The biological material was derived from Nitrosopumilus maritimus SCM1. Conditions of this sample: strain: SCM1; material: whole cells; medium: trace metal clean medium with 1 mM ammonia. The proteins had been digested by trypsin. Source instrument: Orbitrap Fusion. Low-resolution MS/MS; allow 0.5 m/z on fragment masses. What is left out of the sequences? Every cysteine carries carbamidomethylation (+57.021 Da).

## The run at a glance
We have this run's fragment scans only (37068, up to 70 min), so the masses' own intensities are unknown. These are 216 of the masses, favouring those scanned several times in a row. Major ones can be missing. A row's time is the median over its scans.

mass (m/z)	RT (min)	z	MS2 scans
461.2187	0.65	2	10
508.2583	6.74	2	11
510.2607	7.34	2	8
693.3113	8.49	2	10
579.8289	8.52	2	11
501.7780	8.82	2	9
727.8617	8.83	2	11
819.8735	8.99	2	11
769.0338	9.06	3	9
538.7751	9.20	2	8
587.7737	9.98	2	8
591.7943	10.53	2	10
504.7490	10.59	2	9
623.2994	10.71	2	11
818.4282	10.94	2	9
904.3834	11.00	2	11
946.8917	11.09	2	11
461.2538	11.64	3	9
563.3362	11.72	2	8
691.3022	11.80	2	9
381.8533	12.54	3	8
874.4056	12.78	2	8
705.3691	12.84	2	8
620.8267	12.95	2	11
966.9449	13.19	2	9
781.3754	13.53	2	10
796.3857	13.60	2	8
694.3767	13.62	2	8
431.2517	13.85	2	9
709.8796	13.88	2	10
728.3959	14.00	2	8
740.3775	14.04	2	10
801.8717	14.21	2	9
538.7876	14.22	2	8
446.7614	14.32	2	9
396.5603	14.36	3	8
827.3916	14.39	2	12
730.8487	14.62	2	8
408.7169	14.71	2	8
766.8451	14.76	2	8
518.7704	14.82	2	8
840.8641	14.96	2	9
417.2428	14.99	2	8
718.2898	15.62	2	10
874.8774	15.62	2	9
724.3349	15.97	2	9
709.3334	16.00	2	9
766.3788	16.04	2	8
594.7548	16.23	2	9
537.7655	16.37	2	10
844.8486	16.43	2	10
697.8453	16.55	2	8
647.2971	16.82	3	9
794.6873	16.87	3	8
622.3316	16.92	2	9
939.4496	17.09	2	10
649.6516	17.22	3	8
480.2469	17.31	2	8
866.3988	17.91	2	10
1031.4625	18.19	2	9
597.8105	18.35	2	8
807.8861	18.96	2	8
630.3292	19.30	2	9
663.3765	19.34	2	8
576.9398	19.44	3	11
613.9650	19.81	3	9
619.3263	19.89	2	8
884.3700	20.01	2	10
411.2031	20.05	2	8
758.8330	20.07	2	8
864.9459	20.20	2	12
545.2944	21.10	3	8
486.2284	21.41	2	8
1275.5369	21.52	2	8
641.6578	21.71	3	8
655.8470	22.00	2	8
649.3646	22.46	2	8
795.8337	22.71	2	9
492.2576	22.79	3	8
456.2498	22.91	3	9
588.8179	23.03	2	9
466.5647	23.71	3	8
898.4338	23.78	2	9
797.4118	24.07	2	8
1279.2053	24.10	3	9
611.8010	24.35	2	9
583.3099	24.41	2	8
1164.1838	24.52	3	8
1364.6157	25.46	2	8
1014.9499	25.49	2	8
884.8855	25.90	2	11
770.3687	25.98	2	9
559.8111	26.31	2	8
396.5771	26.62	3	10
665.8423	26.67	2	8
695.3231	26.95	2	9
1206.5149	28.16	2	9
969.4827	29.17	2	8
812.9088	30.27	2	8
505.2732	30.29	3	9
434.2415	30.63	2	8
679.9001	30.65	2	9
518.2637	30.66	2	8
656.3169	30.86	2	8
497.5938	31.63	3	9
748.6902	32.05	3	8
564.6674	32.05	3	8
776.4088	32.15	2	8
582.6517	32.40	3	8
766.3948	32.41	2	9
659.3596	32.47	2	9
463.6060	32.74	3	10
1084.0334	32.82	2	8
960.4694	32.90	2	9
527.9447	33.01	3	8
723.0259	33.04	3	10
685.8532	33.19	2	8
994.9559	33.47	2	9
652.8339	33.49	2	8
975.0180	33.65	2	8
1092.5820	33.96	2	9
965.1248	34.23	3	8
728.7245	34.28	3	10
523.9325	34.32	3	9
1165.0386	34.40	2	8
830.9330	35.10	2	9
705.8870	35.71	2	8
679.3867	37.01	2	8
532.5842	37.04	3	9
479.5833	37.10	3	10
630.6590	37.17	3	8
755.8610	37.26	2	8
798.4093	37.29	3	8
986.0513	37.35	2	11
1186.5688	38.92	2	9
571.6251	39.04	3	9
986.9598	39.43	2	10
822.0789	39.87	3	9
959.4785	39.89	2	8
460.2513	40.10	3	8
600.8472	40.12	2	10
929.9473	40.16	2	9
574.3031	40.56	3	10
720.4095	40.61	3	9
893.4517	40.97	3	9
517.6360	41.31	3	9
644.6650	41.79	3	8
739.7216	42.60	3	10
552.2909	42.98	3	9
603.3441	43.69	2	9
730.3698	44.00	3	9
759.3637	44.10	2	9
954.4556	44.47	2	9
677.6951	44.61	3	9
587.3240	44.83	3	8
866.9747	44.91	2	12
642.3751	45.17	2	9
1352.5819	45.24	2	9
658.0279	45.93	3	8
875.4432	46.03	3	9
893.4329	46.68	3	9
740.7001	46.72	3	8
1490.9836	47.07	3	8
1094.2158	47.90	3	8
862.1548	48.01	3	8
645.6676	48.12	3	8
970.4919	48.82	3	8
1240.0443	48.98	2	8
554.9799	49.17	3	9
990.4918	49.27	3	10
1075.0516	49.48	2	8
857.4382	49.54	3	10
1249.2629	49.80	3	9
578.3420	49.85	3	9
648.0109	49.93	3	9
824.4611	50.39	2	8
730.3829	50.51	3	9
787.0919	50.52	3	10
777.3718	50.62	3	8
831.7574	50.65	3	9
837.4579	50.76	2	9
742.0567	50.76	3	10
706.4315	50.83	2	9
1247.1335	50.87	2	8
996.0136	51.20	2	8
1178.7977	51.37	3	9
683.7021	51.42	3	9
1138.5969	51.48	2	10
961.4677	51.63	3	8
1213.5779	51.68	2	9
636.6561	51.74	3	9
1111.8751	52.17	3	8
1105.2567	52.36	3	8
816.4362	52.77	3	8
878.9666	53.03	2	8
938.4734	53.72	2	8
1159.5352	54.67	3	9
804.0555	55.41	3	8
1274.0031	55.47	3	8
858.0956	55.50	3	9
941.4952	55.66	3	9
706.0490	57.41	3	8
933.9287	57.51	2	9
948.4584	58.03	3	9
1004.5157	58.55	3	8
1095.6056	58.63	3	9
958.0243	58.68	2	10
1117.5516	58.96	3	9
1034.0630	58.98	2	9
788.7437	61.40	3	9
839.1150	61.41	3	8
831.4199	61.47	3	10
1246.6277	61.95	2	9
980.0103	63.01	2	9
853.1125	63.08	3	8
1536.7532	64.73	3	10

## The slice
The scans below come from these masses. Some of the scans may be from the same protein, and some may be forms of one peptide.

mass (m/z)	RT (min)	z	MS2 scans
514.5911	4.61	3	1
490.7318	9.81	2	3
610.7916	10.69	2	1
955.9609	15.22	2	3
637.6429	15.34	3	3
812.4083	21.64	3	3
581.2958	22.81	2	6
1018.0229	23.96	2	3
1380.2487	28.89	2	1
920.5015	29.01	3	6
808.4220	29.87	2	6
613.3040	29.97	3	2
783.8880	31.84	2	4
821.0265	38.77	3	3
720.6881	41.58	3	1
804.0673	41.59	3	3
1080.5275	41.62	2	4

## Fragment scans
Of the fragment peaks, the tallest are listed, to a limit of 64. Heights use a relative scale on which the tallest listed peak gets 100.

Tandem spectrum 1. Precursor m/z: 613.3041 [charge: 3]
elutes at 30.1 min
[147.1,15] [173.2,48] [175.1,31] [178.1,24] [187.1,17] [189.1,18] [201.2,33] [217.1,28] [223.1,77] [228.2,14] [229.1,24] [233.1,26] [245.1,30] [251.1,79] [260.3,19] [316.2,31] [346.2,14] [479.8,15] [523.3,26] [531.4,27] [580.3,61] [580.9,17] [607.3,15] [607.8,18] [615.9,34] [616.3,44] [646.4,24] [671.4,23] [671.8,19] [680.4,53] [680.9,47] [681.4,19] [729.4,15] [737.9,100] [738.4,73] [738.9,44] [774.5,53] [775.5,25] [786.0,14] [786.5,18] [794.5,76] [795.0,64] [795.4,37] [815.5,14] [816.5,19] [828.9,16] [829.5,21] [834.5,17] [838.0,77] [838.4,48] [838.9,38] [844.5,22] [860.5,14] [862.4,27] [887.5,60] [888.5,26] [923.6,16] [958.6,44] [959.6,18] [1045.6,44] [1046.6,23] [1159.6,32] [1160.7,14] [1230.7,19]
Leading candidate: YSLDEANSALQDLKDR
Reliability: 0.99
Source protein: Alcohol dehydrogenase GroES domain protein (Nmar_0523, A9A206)
Peak identities:
737.9 y13++
251.1 b2
223.1 a2
838.0 y15++
794.5 y14++
580.3 y10++
887.5 y7
774.5 y6
680.4 y12++
958.6 y8
1045.6 y9
615.9 y11++
1159.6 y10
175.1 y1
862.4 b8-H2O
531.4 y4
233.1 b2-H2O
888.5 y7 iso1
523.3 y9++
775.5 y6 iso1
646.4 y5
671.4 y12-H2O++
1046.6 y9 iso1
1230.7 y11
959.6 y8 iso1
479.8 y8++
346.2 b3-H2O
1160.7 y10 iso1

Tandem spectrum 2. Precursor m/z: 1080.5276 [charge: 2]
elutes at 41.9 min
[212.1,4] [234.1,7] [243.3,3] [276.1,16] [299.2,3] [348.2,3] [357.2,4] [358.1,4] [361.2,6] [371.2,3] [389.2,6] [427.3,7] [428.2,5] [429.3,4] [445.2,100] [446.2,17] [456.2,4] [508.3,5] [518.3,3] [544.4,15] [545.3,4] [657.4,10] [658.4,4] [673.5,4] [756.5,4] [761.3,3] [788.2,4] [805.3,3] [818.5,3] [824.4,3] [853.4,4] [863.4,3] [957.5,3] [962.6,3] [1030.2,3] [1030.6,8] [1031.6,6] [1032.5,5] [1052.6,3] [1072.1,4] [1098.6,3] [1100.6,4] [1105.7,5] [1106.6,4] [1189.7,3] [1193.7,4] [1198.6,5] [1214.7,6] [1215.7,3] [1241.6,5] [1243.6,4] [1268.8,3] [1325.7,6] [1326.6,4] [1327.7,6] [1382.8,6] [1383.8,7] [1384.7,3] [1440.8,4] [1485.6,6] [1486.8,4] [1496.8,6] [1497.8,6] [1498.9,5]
Leading candidate: SMGLFQNGGYADYVLVPNSK
Reliability: 0.99
Source protein: Alcohol dehydrogenase GroES domain protein (Nmar_0523, A9A206)
Peak identities:
445.2 y4
446.2 y4 iso1
276.1 b3
544.4 y5
657.4 y6
234.1 y2
427.3 y4-H2O
361.2 a4
1497.8 y14 iso1
1382.8 y13
1496.8 y14
1485.6 b14-H2O
1325.7 y12
389.2 b4
1105.7 y10
508.3 a5
1241.6 b12
1106.6 y10 iso1
756.5 y7
545.3 y5 iso1
658.4 y6 iso1
1326.6 y12 iso1
371.2 b4-H2O
761.3 b7-NH3
1268.8 y11
818.5 b8-NH3
518.3 b5-H2O
348.2 y3

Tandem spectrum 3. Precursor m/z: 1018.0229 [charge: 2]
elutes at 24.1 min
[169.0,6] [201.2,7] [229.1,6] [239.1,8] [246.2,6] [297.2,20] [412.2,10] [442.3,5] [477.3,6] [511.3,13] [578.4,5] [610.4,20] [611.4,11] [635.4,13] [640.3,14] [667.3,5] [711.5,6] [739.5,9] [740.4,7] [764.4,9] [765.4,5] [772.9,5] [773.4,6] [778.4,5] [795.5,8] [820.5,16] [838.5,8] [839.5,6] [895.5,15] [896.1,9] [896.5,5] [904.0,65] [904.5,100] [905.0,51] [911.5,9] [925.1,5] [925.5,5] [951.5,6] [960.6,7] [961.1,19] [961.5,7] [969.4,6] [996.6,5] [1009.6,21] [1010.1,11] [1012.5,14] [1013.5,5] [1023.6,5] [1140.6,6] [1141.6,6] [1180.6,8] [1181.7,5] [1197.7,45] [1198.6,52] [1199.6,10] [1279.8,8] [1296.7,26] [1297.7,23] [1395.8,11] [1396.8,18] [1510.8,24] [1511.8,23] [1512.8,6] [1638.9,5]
Leading candidate: DIPAKDVVGQTFEGTGSSVK
Reliability: 0.99
Source protein: 4Fe-4S ferredoxin iron-sulfur binding domain protein (Nmar_0238, A9A306)
Peak identities:
904.0 y18++
1197.7 y12
1296.7 y13
1510.8 y15
1297.7 y13 iso1
1511.8 y15 iso1
820.5 b8-H2O
895.5 b9
640.3 b6
1012.5 y10
635.4 y7
1395.8 y14
739.5 b7
911.5 y9
764.4 y8
1180.6 y12-NH3
838.5 b8
201.2 a2
960.6 y19++
477.3 y5
1140.6 y11
711.5 a7
246.2 y2
1013.5 y10 iso1
1638.9 y16
578.4 y6
765.4 y8 iso1
1181.7 y12-NH3 iso1
1023.6 b10

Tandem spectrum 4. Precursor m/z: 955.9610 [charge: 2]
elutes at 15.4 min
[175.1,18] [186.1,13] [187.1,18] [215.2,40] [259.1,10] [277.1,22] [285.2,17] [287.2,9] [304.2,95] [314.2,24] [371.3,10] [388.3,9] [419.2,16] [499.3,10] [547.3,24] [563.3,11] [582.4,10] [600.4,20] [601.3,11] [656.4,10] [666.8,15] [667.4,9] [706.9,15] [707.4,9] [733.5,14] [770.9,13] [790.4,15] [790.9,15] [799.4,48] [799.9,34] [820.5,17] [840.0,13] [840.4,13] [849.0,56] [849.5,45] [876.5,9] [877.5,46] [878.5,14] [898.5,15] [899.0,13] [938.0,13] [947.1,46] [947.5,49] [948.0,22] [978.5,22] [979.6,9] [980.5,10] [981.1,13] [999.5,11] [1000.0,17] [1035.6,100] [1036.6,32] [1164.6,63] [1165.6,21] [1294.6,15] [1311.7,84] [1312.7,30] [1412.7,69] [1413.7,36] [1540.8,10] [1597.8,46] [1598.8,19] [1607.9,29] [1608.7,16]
Leading candidate: DVVGQTFEGTGSSVKDER
Reliability: 0.99
Source protein: 4Fe-4S ferredoxin iron-sulfur binding domain protein (Nmar_0238, A9A306)
Peak identities:
1035.6 y10
304.2 y2
1311.7 y12
1412.7 y13
1164.6 y11
849.0 y16++
799.4 y15++
877.5 y8
947.1 prec-H2O++
1597.8 y15
215.2 b2
1413.7 y13 iso1
1036.6 y10 iso1
1312.7 y12 iso1
1607.9 b16
314.2 b3
547.3 y4
978.5 y9
1165.6 y11 iso1
600.4 b6
1598.8 y15 iso1
175.1 y1
187.1 a2
820.5 y7
419.2 y3
1608.7 b16 iso1
1294.6 y12-NH3
706.9 y13++
898.5 y17++
733.5 y6
878.5 y8 iso1
770.9 y14++
371.3 b4
656.4 y12++
499.3 b5
582.4 b6-H2O
1540.8 y14
979.6 y9 iso1
876.5 b8
287.2 y2-NH3

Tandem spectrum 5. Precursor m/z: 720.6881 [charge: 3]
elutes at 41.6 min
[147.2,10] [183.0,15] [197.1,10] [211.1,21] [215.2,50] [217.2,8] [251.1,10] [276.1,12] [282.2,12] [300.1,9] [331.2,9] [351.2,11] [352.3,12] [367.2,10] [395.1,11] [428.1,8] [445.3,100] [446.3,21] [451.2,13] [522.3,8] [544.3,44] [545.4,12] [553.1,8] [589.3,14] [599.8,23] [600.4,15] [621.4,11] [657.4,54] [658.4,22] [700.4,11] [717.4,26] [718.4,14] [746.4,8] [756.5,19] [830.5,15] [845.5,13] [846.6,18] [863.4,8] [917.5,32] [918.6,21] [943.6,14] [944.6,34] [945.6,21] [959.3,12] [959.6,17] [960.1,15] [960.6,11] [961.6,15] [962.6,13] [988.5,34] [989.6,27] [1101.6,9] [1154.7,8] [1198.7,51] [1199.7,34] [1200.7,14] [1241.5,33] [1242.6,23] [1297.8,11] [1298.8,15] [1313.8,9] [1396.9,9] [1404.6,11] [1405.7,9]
The same neutral mass as scan 2, in a different charge state and at about the same time. Recurring here: scan 2's b3, b12, y4, y5, y6 and y7.
Leading candidate: SMGLFQNGGYADYVLVPNSK
Reliability: 0.90
Source protein: Alcohol dehydrogenase GroES domain protein (Nmar_0523, A9A206)
Peak identities:
445.3 y4
657.4 y6
544.3 y5
1241.5 b12
1242.6 b12 iso1
658.4 y6 iso1
446.3 y4 iso1
756.5 y7
545.4 y5 iso1
276.1 b3
621.4 b12++
1404.6 b13
147.2 y1
1405.7 b13 iso1
217.2 y2-NH3

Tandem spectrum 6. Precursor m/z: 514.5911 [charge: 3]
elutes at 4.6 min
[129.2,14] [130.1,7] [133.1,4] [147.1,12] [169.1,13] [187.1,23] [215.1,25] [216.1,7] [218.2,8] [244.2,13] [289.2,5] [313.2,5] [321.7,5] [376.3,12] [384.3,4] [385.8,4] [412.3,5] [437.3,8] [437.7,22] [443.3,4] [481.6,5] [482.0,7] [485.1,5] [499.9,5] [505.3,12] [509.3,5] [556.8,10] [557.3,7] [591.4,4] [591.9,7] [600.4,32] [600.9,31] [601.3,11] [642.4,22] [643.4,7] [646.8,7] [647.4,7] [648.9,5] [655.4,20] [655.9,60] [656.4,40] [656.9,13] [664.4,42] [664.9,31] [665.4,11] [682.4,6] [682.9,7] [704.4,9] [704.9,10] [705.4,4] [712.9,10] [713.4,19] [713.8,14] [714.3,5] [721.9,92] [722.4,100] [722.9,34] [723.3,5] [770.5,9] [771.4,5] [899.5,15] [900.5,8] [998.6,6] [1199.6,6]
Leading candidate: VDQSNVEKHESAAK
Reliability: 0.99
Source protein: 4Fe-4S ferredoxin iron-sulfur binding domain protein (Nmar_0238, A9A306)
Peak identities:
721.9 y13++
664.4 y12++
600.4 y11++
215.1 b2
187.1 a2
642.4 y6
655.4 y12-H2O++
899.5 y8
129.2 y1-H2O
147.1 y1
376.3 y4
505.3 y5
556.8 y10++
712.9 y13-H2O++
770.5 y7
218.2 y2
900.5 b8
998.6 y9
1199.6 y11
321.7 y6++
771.4 y7 iso1
289.2 y3
499.9 y9++
412.3 b4-H2O
385.8 y7++
591.4 y11-H2O++

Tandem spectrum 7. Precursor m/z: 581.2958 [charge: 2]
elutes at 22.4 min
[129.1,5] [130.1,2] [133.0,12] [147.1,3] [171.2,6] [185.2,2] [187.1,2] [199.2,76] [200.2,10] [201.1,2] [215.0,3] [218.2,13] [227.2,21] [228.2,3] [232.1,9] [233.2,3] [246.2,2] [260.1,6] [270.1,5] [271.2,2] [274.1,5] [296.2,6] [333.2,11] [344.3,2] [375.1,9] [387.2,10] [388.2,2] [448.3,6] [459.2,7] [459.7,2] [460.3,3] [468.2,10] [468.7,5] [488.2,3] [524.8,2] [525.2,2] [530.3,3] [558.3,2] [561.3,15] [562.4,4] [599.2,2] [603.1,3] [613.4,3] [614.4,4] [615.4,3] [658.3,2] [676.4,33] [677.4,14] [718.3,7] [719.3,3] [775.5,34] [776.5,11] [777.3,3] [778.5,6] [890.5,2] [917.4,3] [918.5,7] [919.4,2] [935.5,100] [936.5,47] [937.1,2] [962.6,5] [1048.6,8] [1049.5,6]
Leading candidate: IICVDLDDAK
Reliability: 0.99
Source protein: Alcohol dehydrogenase GroES domain protein (Nmar_0523, A9A206)
Peak identities:
935.5 y8
199.2 a2
936.5 y8 iso1
775.5 y7
676.4 y6
227.2 b2
561.3 y5
677.4 y6 iso1
218.2 y2
776.5 y7 iso1
333.2 y3
387.2 b3
468.2 b4-H2O or y8++
1048.6 y9
918.5 y8-NH3
448.3 y4
1049.5 y9 iso1
129.1 y1-H2O
562.4 y5 iso1
917.4 y8-H2O
147.1 y1
919.4 y8-NH3 iso1
658.3 y6-H2O

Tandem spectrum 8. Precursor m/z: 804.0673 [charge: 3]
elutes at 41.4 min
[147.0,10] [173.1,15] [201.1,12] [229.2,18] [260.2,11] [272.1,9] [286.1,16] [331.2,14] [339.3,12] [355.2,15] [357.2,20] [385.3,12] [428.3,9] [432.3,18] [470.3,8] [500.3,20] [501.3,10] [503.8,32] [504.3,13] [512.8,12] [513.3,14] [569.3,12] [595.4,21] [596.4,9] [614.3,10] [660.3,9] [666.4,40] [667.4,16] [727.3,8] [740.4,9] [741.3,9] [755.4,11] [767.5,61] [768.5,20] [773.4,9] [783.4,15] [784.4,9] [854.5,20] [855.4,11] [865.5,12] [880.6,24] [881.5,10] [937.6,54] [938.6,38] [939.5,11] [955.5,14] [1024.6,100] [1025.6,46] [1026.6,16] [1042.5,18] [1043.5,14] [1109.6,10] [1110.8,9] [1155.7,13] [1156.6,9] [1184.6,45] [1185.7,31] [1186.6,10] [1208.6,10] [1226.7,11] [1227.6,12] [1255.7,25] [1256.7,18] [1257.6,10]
Leading candidate: LDGVDPDAATSLACSGLTAYTAIK
Reliability: 0.99
Source protein: Alcohol dehydrogenase GroES domain protein (Nmar_0523, A9A206)
Peak identities:
1024.6 y10
767.5 y7
937.6 y9
1025.6 y10 iso1
1184.6 y11
666.4 y6
938.6 y9 iso1
1185.7 y11 iso1
1255.7 y12
880.6 y8
595.4 y5
768.5 y7 iso1
500.3 b5
854.5 b9
1256.7 y12 iso1
432.3 y4
1042.5 b11
229.2 b2
667.4 y6 iso1
286.1 b3
783.4 b8
331.2 y3
1043.5 b11 iso1
955.5 b10
1155.7 b12
201.1 a2
385.3 b4
569.3 a6 or b12-H2O++
1226.7 b13
855.4 b9 iso1
260.2 y2
755.4 a8
881.5 y8 iso1
1208.6 b13-H2O
147.0 y1
596.4 y5 iso1
784.4 b8 iso1
1156.6 b12 iso1

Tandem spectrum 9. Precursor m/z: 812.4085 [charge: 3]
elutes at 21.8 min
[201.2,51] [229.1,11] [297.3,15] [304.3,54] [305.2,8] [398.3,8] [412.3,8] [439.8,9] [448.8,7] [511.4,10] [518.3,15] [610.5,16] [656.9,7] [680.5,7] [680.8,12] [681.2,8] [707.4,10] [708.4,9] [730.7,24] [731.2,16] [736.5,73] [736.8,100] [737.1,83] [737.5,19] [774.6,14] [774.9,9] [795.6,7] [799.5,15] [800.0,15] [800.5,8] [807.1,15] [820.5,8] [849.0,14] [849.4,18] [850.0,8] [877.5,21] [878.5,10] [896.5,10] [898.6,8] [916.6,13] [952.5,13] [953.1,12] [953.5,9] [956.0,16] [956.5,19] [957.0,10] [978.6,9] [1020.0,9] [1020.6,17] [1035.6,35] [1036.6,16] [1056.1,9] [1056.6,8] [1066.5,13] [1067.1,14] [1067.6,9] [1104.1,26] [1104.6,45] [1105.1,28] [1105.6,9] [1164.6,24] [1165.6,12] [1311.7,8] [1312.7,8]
Against scan 3, this peptide measures about 400.17 Da heavier. Moved by the same mass: that scan's y5 to 877.5 (y8 here), y6 to 978.6 (y9 here), y7 to 1035.6 (y10 here), y8 to 1164.6 (y11 here), y9 to 1311.7 (y12 here).
Leading candidate: DIPAKDVVGQTFEGTGSSVKDER
Reliability: 0.99
Source protein: 4Fe-4S ferredoxin iron-sulfur binding domain protein (Nmar_0238, A9A306)
Peak identities:
736.8 y21+++
304.3 y2
201.2 a2
1035.6 y10
1104.1 y21++
1164.6 y11
877.5 y8
1036.6 y10 iso1
956.0 y18++
799.5 y15++ or b16-H2O++
518.3 y10++
849.0 y16++
1066.5 b21++
1165.6 y11 iso1
229.1 b2
878.5 y8 iso1
978.6 y9
1020.0 y19++
1311.7 y12
1312.7 y12 iso1
898.6 y17++
680.5 y19+++

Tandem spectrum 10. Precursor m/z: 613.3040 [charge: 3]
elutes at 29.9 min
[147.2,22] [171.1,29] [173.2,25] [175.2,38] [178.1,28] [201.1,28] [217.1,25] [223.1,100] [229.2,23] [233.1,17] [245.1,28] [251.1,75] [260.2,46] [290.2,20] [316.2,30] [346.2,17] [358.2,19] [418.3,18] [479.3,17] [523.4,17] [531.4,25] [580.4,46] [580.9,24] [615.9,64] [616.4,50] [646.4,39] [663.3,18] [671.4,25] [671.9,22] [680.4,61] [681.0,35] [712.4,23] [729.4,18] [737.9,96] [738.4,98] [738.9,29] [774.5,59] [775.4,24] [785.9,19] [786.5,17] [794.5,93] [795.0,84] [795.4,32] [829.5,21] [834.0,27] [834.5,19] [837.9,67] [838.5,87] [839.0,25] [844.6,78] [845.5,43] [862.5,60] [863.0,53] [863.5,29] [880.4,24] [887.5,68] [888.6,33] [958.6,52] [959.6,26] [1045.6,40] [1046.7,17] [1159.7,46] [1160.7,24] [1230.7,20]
Same precursor as scan 1 and at about the same time. The peaks in common include that scan's y10, y10++, y11, y11++, y12++, y13++, y14++ and y15++.
Leading candidate: YSLDEANSALQDLKDR
Reliability: 0.99
Source protein: Alcohol dehydrogenase GroES domain protein (Nmar_0523, A9A206)
Peak identities:
223.1 a2
737.9 y13++
794.5 y14++
251.1 b2
887.5 y7
837.9 y15++
615.9 y11++
680.4 y12++
774.5 y6
958.6 y8
1159.7 y10
580.4 y10++
1045.6 y9
646.4 y5
175.2 y1
888.6 y7 iso1
959.6 y8 iso1
671.4 y12-H2O++
531.4 y4
1160.7 y10 iso1
775.4 y6 iso1
880.4 b8
290.2 y2
1230.7 y11
418.3 y3
1046.7 y9 iso1
346.2 b3-H2O
233.1 b2-H2O
479.3 b4
523.4 y9++

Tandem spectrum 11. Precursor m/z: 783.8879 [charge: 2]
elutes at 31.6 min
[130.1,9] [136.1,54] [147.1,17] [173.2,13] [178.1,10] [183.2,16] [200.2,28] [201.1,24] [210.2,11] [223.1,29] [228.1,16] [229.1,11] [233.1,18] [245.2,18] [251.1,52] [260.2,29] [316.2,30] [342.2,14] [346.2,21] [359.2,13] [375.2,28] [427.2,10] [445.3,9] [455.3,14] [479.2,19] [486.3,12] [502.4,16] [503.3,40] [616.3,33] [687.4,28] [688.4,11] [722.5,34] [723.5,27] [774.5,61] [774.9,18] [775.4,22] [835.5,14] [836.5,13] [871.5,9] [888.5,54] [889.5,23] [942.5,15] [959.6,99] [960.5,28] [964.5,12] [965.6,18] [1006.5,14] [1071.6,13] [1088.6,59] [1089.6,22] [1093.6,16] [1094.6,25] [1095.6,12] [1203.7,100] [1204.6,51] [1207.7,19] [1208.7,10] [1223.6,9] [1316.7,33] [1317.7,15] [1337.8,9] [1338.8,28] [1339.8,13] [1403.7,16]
Against scan 10, this peptide measures about 271.13 Da lighter. Shared peaks include scan 10's b2 and b4. Shifted by that mass: that scan's y3 to 147.1 (y1 here), y4 to 260.2 (y2 here), y5 to 375.2 (y3 here), y6 to 503.3 (y4 here), y7 to 616.3 (y5 here).
Leading candidate: YSLDEANSALQDLK
Reliability: 0.99
Source protein: Alcohol dehydrogenase GroES domain protein (Nmar_0523, A9A206)
Peak identities:
1203.7 y11
959.6 y9
774.5 y7
1088.6 y10
888.5 y8
251.1 b2
1204.6 y11 iso1
503.3 y4
1316.7 y12
616.3 y5
260.2 y2
223.1 a2
375.2 y3
960.5 y9 iso1
687.4 y6
889.5 y8 iso1
1089.6 y10 iso1
346.2 b3-H2O
479.2 b4
774.9 prec-H2O++
233.1 b2-H2O
147.1 y1
1403.7 y13 or b13-NH3
942.5 y9-NH3
1317.7 y12 iso1
1071.6 y10-NH3
486.3 y4-NH3
688.4 y6 iso1
130.1 y1-NH3

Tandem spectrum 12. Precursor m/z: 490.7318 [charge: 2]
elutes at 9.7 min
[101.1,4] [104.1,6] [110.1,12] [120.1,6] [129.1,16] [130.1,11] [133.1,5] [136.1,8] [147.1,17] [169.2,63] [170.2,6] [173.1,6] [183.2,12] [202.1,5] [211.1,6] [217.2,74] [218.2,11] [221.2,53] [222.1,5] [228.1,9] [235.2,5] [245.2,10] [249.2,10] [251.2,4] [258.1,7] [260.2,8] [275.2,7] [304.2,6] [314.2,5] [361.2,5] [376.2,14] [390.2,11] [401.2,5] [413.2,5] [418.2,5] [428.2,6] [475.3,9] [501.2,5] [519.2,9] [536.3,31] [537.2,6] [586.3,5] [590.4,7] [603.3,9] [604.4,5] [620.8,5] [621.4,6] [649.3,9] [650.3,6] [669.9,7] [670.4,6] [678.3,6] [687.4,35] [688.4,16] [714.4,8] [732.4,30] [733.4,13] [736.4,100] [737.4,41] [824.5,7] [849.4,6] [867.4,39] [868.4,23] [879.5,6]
Leading candidate: IMSICNDK
Reliability: 0.99
Source protein: Alcohol dehydrogenase GroES domain protein (Nmar_0523, A9A206)
Peak identities:
736.4 y6
217.2 a2
737.4 y6 iso1
867.4 y7
536.3 y4
868.4 y7 iso1
147.1 y1
129.1 y1-H2O
376.2 y3
245.2 b2
649.3 y5
228.1 b2-NH3
519.2 y4-NH3
104.1 imm M
537.2 y4 iso1
304.2 a3
849.4 y7-H2O
314.2 b3-H2O

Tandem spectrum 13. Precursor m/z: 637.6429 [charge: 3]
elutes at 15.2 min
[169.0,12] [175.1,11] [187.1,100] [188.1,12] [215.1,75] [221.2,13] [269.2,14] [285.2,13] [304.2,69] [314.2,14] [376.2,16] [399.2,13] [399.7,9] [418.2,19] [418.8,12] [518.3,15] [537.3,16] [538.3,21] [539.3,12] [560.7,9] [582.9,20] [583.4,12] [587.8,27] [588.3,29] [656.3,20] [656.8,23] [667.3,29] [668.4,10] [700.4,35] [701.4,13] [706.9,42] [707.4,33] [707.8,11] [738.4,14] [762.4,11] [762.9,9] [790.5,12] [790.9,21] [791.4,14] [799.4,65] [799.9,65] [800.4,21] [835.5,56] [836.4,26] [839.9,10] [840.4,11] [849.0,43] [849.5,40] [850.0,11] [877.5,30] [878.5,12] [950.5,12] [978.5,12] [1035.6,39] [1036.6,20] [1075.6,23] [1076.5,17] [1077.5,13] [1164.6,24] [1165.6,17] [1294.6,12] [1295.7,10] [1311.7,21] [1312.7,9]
Same neutral mass as scan 4, at another charge and at about the same time. Recurring here: scan 4's y9, y10, y11, y12, y12++, y13++, y15++ and y16++.
Leading candidate: DVVGQTFEGTGSSVKDER
Reliability: 0.99
Source protein: 4Fe-4S ferredoxin iron-sulfur binding domain protein (Nmar_0238, A9A306)
Peak identities:
187.1 a2
215.1 b2
304.2 y2
799.4 y15++
849.0 y16++
706.9 y13++
1035.6 y10
877.5 y8
1164.6 y11
1311.7 y12
582.9 y11++
1036.6 y10 iso1
656.3 y12++
1165.6 y11 iso1
537.3 b11-H2O++
314.2 b3
1294.6 y12-NH3
978.5 y9
878.5 y8 iso1
175.1 y1
1295.7 y12-NH3 iso1
1312.7 y12 iso1

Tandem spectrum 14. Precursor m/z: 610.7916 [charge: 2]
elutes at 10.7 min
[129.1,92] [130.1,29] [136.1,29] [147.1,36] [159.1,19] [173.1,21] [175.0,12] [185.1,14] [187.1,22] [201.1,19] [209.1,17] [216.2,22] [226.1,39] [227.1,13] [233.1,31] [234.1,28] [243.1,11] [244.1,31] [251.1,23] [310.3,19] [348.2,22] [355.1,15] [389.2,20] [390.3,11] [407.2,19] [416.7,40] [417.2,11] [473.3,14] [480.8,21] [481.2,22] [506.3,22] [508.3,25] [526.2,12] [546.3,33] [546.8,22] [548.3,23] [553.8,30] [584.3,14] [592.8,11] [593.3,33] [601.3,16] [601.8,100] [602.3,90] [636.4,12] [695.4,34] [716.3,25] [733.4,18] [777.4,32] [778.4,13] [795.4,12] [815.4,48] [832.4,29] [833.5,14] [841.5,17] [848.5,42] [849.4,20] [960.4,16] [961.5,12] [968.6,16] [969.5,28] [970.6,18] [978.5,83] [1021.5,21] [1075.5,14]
Leading candidate: EMGAHFTVNSK
Reliability: 0.99
Source protein: Alcohol dehydrogenase GroES domain protein (Nmar_0523, A9A206)
Peak identities:
601.8 prec-H2O++
129.1 y1-H2O
815.4 y7-NH3
416.7 y7++
147.1 y1
695.4 y6
546.3 y10++
233.1 a2
832.4 y7
969.5 b9-H2O
234.1 y2
508.3 b5-H2O
548.3 y5
216.2 y2-H2O
348.2 y3
480.8 y9++
389.2 b4
970.6 b9-H2O iso1
960.4 y9
833.5 y7 iso1
526.2 b5
243.1 b2-H2O

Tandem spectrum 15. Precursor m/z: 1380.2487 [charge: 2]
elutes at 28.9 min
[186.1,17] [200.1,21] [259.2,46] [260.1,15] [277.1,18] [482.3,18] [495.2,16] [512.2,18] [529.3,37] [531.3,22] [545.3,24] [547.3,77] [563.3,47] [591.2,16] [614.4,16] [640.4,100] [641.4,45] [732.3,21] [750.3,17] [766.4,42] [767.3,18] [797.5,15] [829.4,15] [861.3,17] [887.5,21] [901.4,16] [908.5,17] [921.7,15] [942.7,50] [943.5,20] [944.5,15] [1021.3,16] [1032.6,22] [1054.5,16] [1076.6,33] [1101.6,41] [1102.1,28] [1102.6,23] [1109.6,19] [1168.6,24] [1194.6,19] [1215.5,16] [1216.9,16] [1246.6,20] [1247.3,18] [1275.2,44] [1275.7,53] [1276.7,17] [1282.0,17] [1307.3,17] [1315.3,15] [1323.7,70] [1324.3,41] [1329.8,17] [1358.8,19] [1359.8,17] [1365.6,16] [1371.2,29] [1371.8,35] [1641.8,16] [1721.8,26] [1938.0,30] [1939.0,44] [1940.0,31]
Leading candidate: IPGPNEPLTISETENPKPSGTQVLLK
Reliability: 0.90
Source protein: Alcohol dehydrogenase GroES domain protein (Nmar_0523, A9A206)
Peak identities:
1323.7 y25++
942.7 y9
1275.2 y24++
1101.6 b11-H2O
1076.6 y20++
1371.2 prec-H2O++
1032.6 b10
1246.6 y23++
943.5 y9 iso1
1307.3 b25++
1282.0 y12
591.2 b6-NH3
901.4 b9-H2O

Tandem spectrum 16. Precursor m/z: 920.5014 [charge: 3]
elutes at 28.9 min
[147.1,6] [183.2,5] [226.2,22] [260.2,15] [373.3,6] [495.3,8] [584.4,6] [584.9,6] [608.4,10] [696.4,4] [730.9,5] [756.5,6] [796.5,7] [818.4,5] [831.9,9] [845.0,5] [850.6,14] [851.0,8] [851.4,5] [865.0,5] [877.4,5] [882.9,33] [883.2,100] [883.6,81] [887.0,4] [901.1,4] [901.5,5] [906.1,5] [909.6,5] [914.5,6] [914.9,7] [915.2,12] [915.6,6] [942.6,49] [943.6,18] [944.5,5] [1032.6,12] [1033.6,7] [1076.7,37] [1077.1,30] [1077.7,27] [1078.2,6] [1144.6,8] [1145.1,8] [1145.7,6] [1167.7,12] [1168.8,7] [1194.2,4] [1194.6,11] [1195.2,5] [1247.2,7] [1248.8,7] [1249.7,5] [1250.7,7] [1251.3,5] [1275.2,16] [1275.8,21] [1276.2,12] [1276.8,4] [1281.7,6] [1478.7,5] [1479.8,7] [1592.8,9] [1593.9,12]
The same neutral mass as scan 15, in a different charge state and at about the same time. The peaks in common include that scan's b10, y9, y12, y20++ and y24++.
Leading candidate: IPGPNEPLTISETENPKPSGTQVLLK
Reliability: 0.99
Source protein: Alcohol dehydrogenase GroES domain protein (Nmar_0523, A9A206)
Peak identities:
883.2 y25+++
942.6 y9
1076.7 y20++
943.6 y9 iso1
1275.2 y24++
260.2 y2
850.6 y24+++
1032.6 b10
1167.7 y11
608.4 b6
1592.8 b15
831.9 y23+++
1144.6 b22++
1248.8 b12
1168.8 y11 iso1
1250.7 b24++
1033.6 b10 iso1
914.5 prec-H2O+++
584.4 y11++
1281.7 y12
756.5 y14++
147.1 y1
373.3 y3
1478.7 b14
901.5 b9-H2O
183.2 a2
730.9 b14-H2O++
909.6 b17++
818.4 b8
1249.7 b12 iso1
1194.2 b23++

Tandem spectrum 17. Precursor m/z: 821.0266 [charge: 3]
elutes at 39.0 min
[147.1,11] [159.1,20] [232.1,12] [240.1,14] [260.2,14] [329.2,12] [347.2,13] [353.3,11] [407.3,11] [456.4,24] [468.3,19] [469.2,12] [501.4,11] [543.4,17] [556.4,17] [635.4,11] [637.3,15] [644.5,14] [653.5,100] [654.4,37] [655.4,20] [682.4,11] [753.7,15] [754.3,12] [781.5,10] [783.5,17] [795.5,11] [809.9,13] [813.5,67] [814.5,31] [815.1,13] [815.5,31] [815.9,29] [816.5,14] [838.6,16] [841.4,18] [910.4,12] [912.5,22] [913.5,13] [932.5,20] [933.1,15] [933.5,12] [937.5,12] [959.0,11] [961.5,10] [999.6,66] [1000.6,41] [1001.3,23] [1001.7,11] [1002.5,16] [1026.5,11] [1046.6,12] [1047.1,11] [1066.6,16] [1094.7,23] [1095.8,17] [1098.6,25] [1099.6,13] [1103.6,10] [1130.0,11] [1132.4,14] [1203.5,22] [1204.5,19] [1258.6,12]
Leading candidate: EHDCIWCMACVSVCPPQAIK
Reliability: 0.99
Source protein: 4Fe-4S ferredoxin iron-sulfur binding domain protein (Nmar_0238, A9A306)
Peak identities:
653.5 y6
813.5 y7
999.6 y9
1000.6 y9 iso1
654.4 y6 iso1
814.5 y7 iso1
815.9 b13-H2O++
1098.6 y10
1203.5 b9
912.5 y8
159.1 imm W
1204.5 b9 iso1
841.4 b6
556.4 y5
637.3 b5-H2O
260.2 y2
1132.4 b8
1099.6 y10 iso1
815.1 prec-H2O+++
913.5 y8 iso1
1258.6 y11
407.3 y7++
501.4 b7++
147.1 y1
682.4 b10++
795.5 y7-H2O

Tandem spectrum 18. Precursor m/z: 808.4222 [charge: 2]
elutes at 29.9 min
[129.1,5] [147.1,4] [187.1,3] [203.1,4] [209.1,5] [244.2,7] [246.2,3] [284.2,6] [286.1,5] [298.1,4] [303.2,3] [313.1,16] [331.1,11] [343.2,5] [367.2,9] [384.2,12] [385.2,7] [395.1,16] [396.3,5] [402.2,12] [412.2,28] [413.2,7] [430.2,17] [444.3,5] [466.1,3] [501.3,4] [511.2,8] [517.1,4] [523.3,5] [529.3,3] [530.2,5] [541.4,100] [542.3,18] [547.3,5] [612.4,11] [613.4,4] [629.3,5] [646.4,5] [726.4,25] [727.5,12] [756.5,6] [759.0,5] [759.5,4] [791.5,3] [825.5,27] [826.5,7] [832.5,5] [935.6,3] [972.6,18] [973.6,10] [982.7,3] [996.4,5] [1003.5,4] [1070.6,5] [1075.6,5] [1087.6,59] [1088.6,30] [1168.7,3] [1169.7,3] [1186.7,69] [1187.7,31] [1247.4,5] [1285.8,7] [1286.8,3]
Leading candidate: GADSVVDFVNAPPTVK
Reliability: 0.99
Source protein: Alcohol dehydrogenase GroES domain protein (Nmar_0523, A9A206)
Peak identities:
541.4 y5
1186.7 y11
1087.6 y10
1187.7 y11 iso1
1088.6 y10 iso1
412.2 b5-H2O
825.5 y8
726.4 y7
972.6 y9
542.3 y5 iso1
430.2 b5
313.1 b4-H2O
402.2 a5
727.5 y7 iso1
612.4 y6
331.1 b4
973.6 y9 iso1
511.2 b6-H2O
244.2 b3
1285.8 y12
826.5 y8 iso1
413.2 b5-H2O iso1
129.1 b2
523.3 y5-H2O
1075.6 b11
1070.6 y10-NH3
444.3 y4
501.3 a6
613.4 y6 iso1
147.1 y1
303.2 a4
529.3 b6
1169.7 y11-NH3
1286.8 y12 iso1
246.2 y2
791.5 b8
1168.7 y11-H2O

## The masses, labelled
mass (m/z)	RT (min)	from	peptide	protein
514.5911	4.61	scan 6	VDQSNVEKHESAAK	4Fe-4S ferredoxin iron-sulfur binding domain protein (A9A306)
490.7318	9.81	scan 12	IMSICNDK	Alcohol dehydrogenase GroES domain protein (A9A206)
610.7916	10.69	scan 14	EMGAHFTVNSK	Alcohol dehydrogenase GroES domain protein (A9A206)
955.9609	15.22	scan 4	DVVGQTFEGTGSSVKDER	4Fe-4S ferredoxin iron-sulfur binding domain protein (A9A306)
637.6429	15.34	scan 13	DVVGQTFEGTGSSVKDER	4Fe-4S ferredoxin iron-sulfur binding domain protein (A9A306)
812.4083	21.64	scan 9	DIPAKDVVGQTFEGTGSSVKDER	4Fe-4S ferredoxin iron-sulfur binding domain protein (A9A306)
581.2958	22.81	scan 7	IICVDLDDAK	Alcohol dehydrogenase GroES domain protein (A9A206)
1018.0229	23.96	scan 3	DIPAKDVVGQTFEGTGSSVK	4Fe-4S ferredoxin iron-sulfur binding domain protein (A9A306)
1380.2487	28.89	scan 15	IPGPNEPLTISETENPKPSGTQVLLK	Alcohol dehydrogenase GroES domain protein (A9A206)
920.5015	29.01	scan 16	IPGPNEPLTISETENPKPSGTQVLLK	Alcohol dehydrogenase GroES domain protein (A9A206)
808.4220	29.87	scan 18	GADSVVDFVNAPPTVK	Alcohol dehydrogenase GroES domain protein (A9A206)
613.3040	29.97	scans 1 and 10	YSLDEANSALQDLKDR	Alcohol dehydrogenase GroES domain protein (A9A206)
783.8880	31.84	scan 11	YSLDEANSALQDLK	Alcohol dehydrogenase GroES domain protein (A9A206)
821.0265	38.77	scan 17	EHDCIWCMACVSVCPPQAIK	4Fe-4S ferredoxin iron-sulfur binding domain protein (A9A306)
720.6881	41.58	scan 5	SMGLFQNGGYADYVLVPNSK	Alcohol dehydrogenase GroES domain protein (A9A206)
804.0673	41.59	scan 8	LDGVDPDAATSLACSGLTAYTAIK	Alcohol dehydrogenase GroES domain protein (A9A206)
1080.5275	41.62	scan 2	SMGLFQNGGYADYVLVPNSK	Alcohol dehydrogenase GroES domain protein (A9A206)

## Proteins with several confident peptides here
- Scans 1, 2, 5, 7, 8, 10, 11, 12, 14, 15, 16 and 18: 9 peptides of Alcohol dehydrogenase GroES domain protein (Nmar_0523, A9A206). These scans cover residues 6-31, 121-140, 145-168, 202-211, 217-227, 235-258 and 325-340 of its 350 residues.
- Scans 3, 4, 6, 9, 13 and 17: 5 peptides of 4Fe-4S ferredoxin iron-sulfur binding domain protein (Nmar_0238, A9A306). These scans cover residues 94-116 and 128-161 of its 163 residues.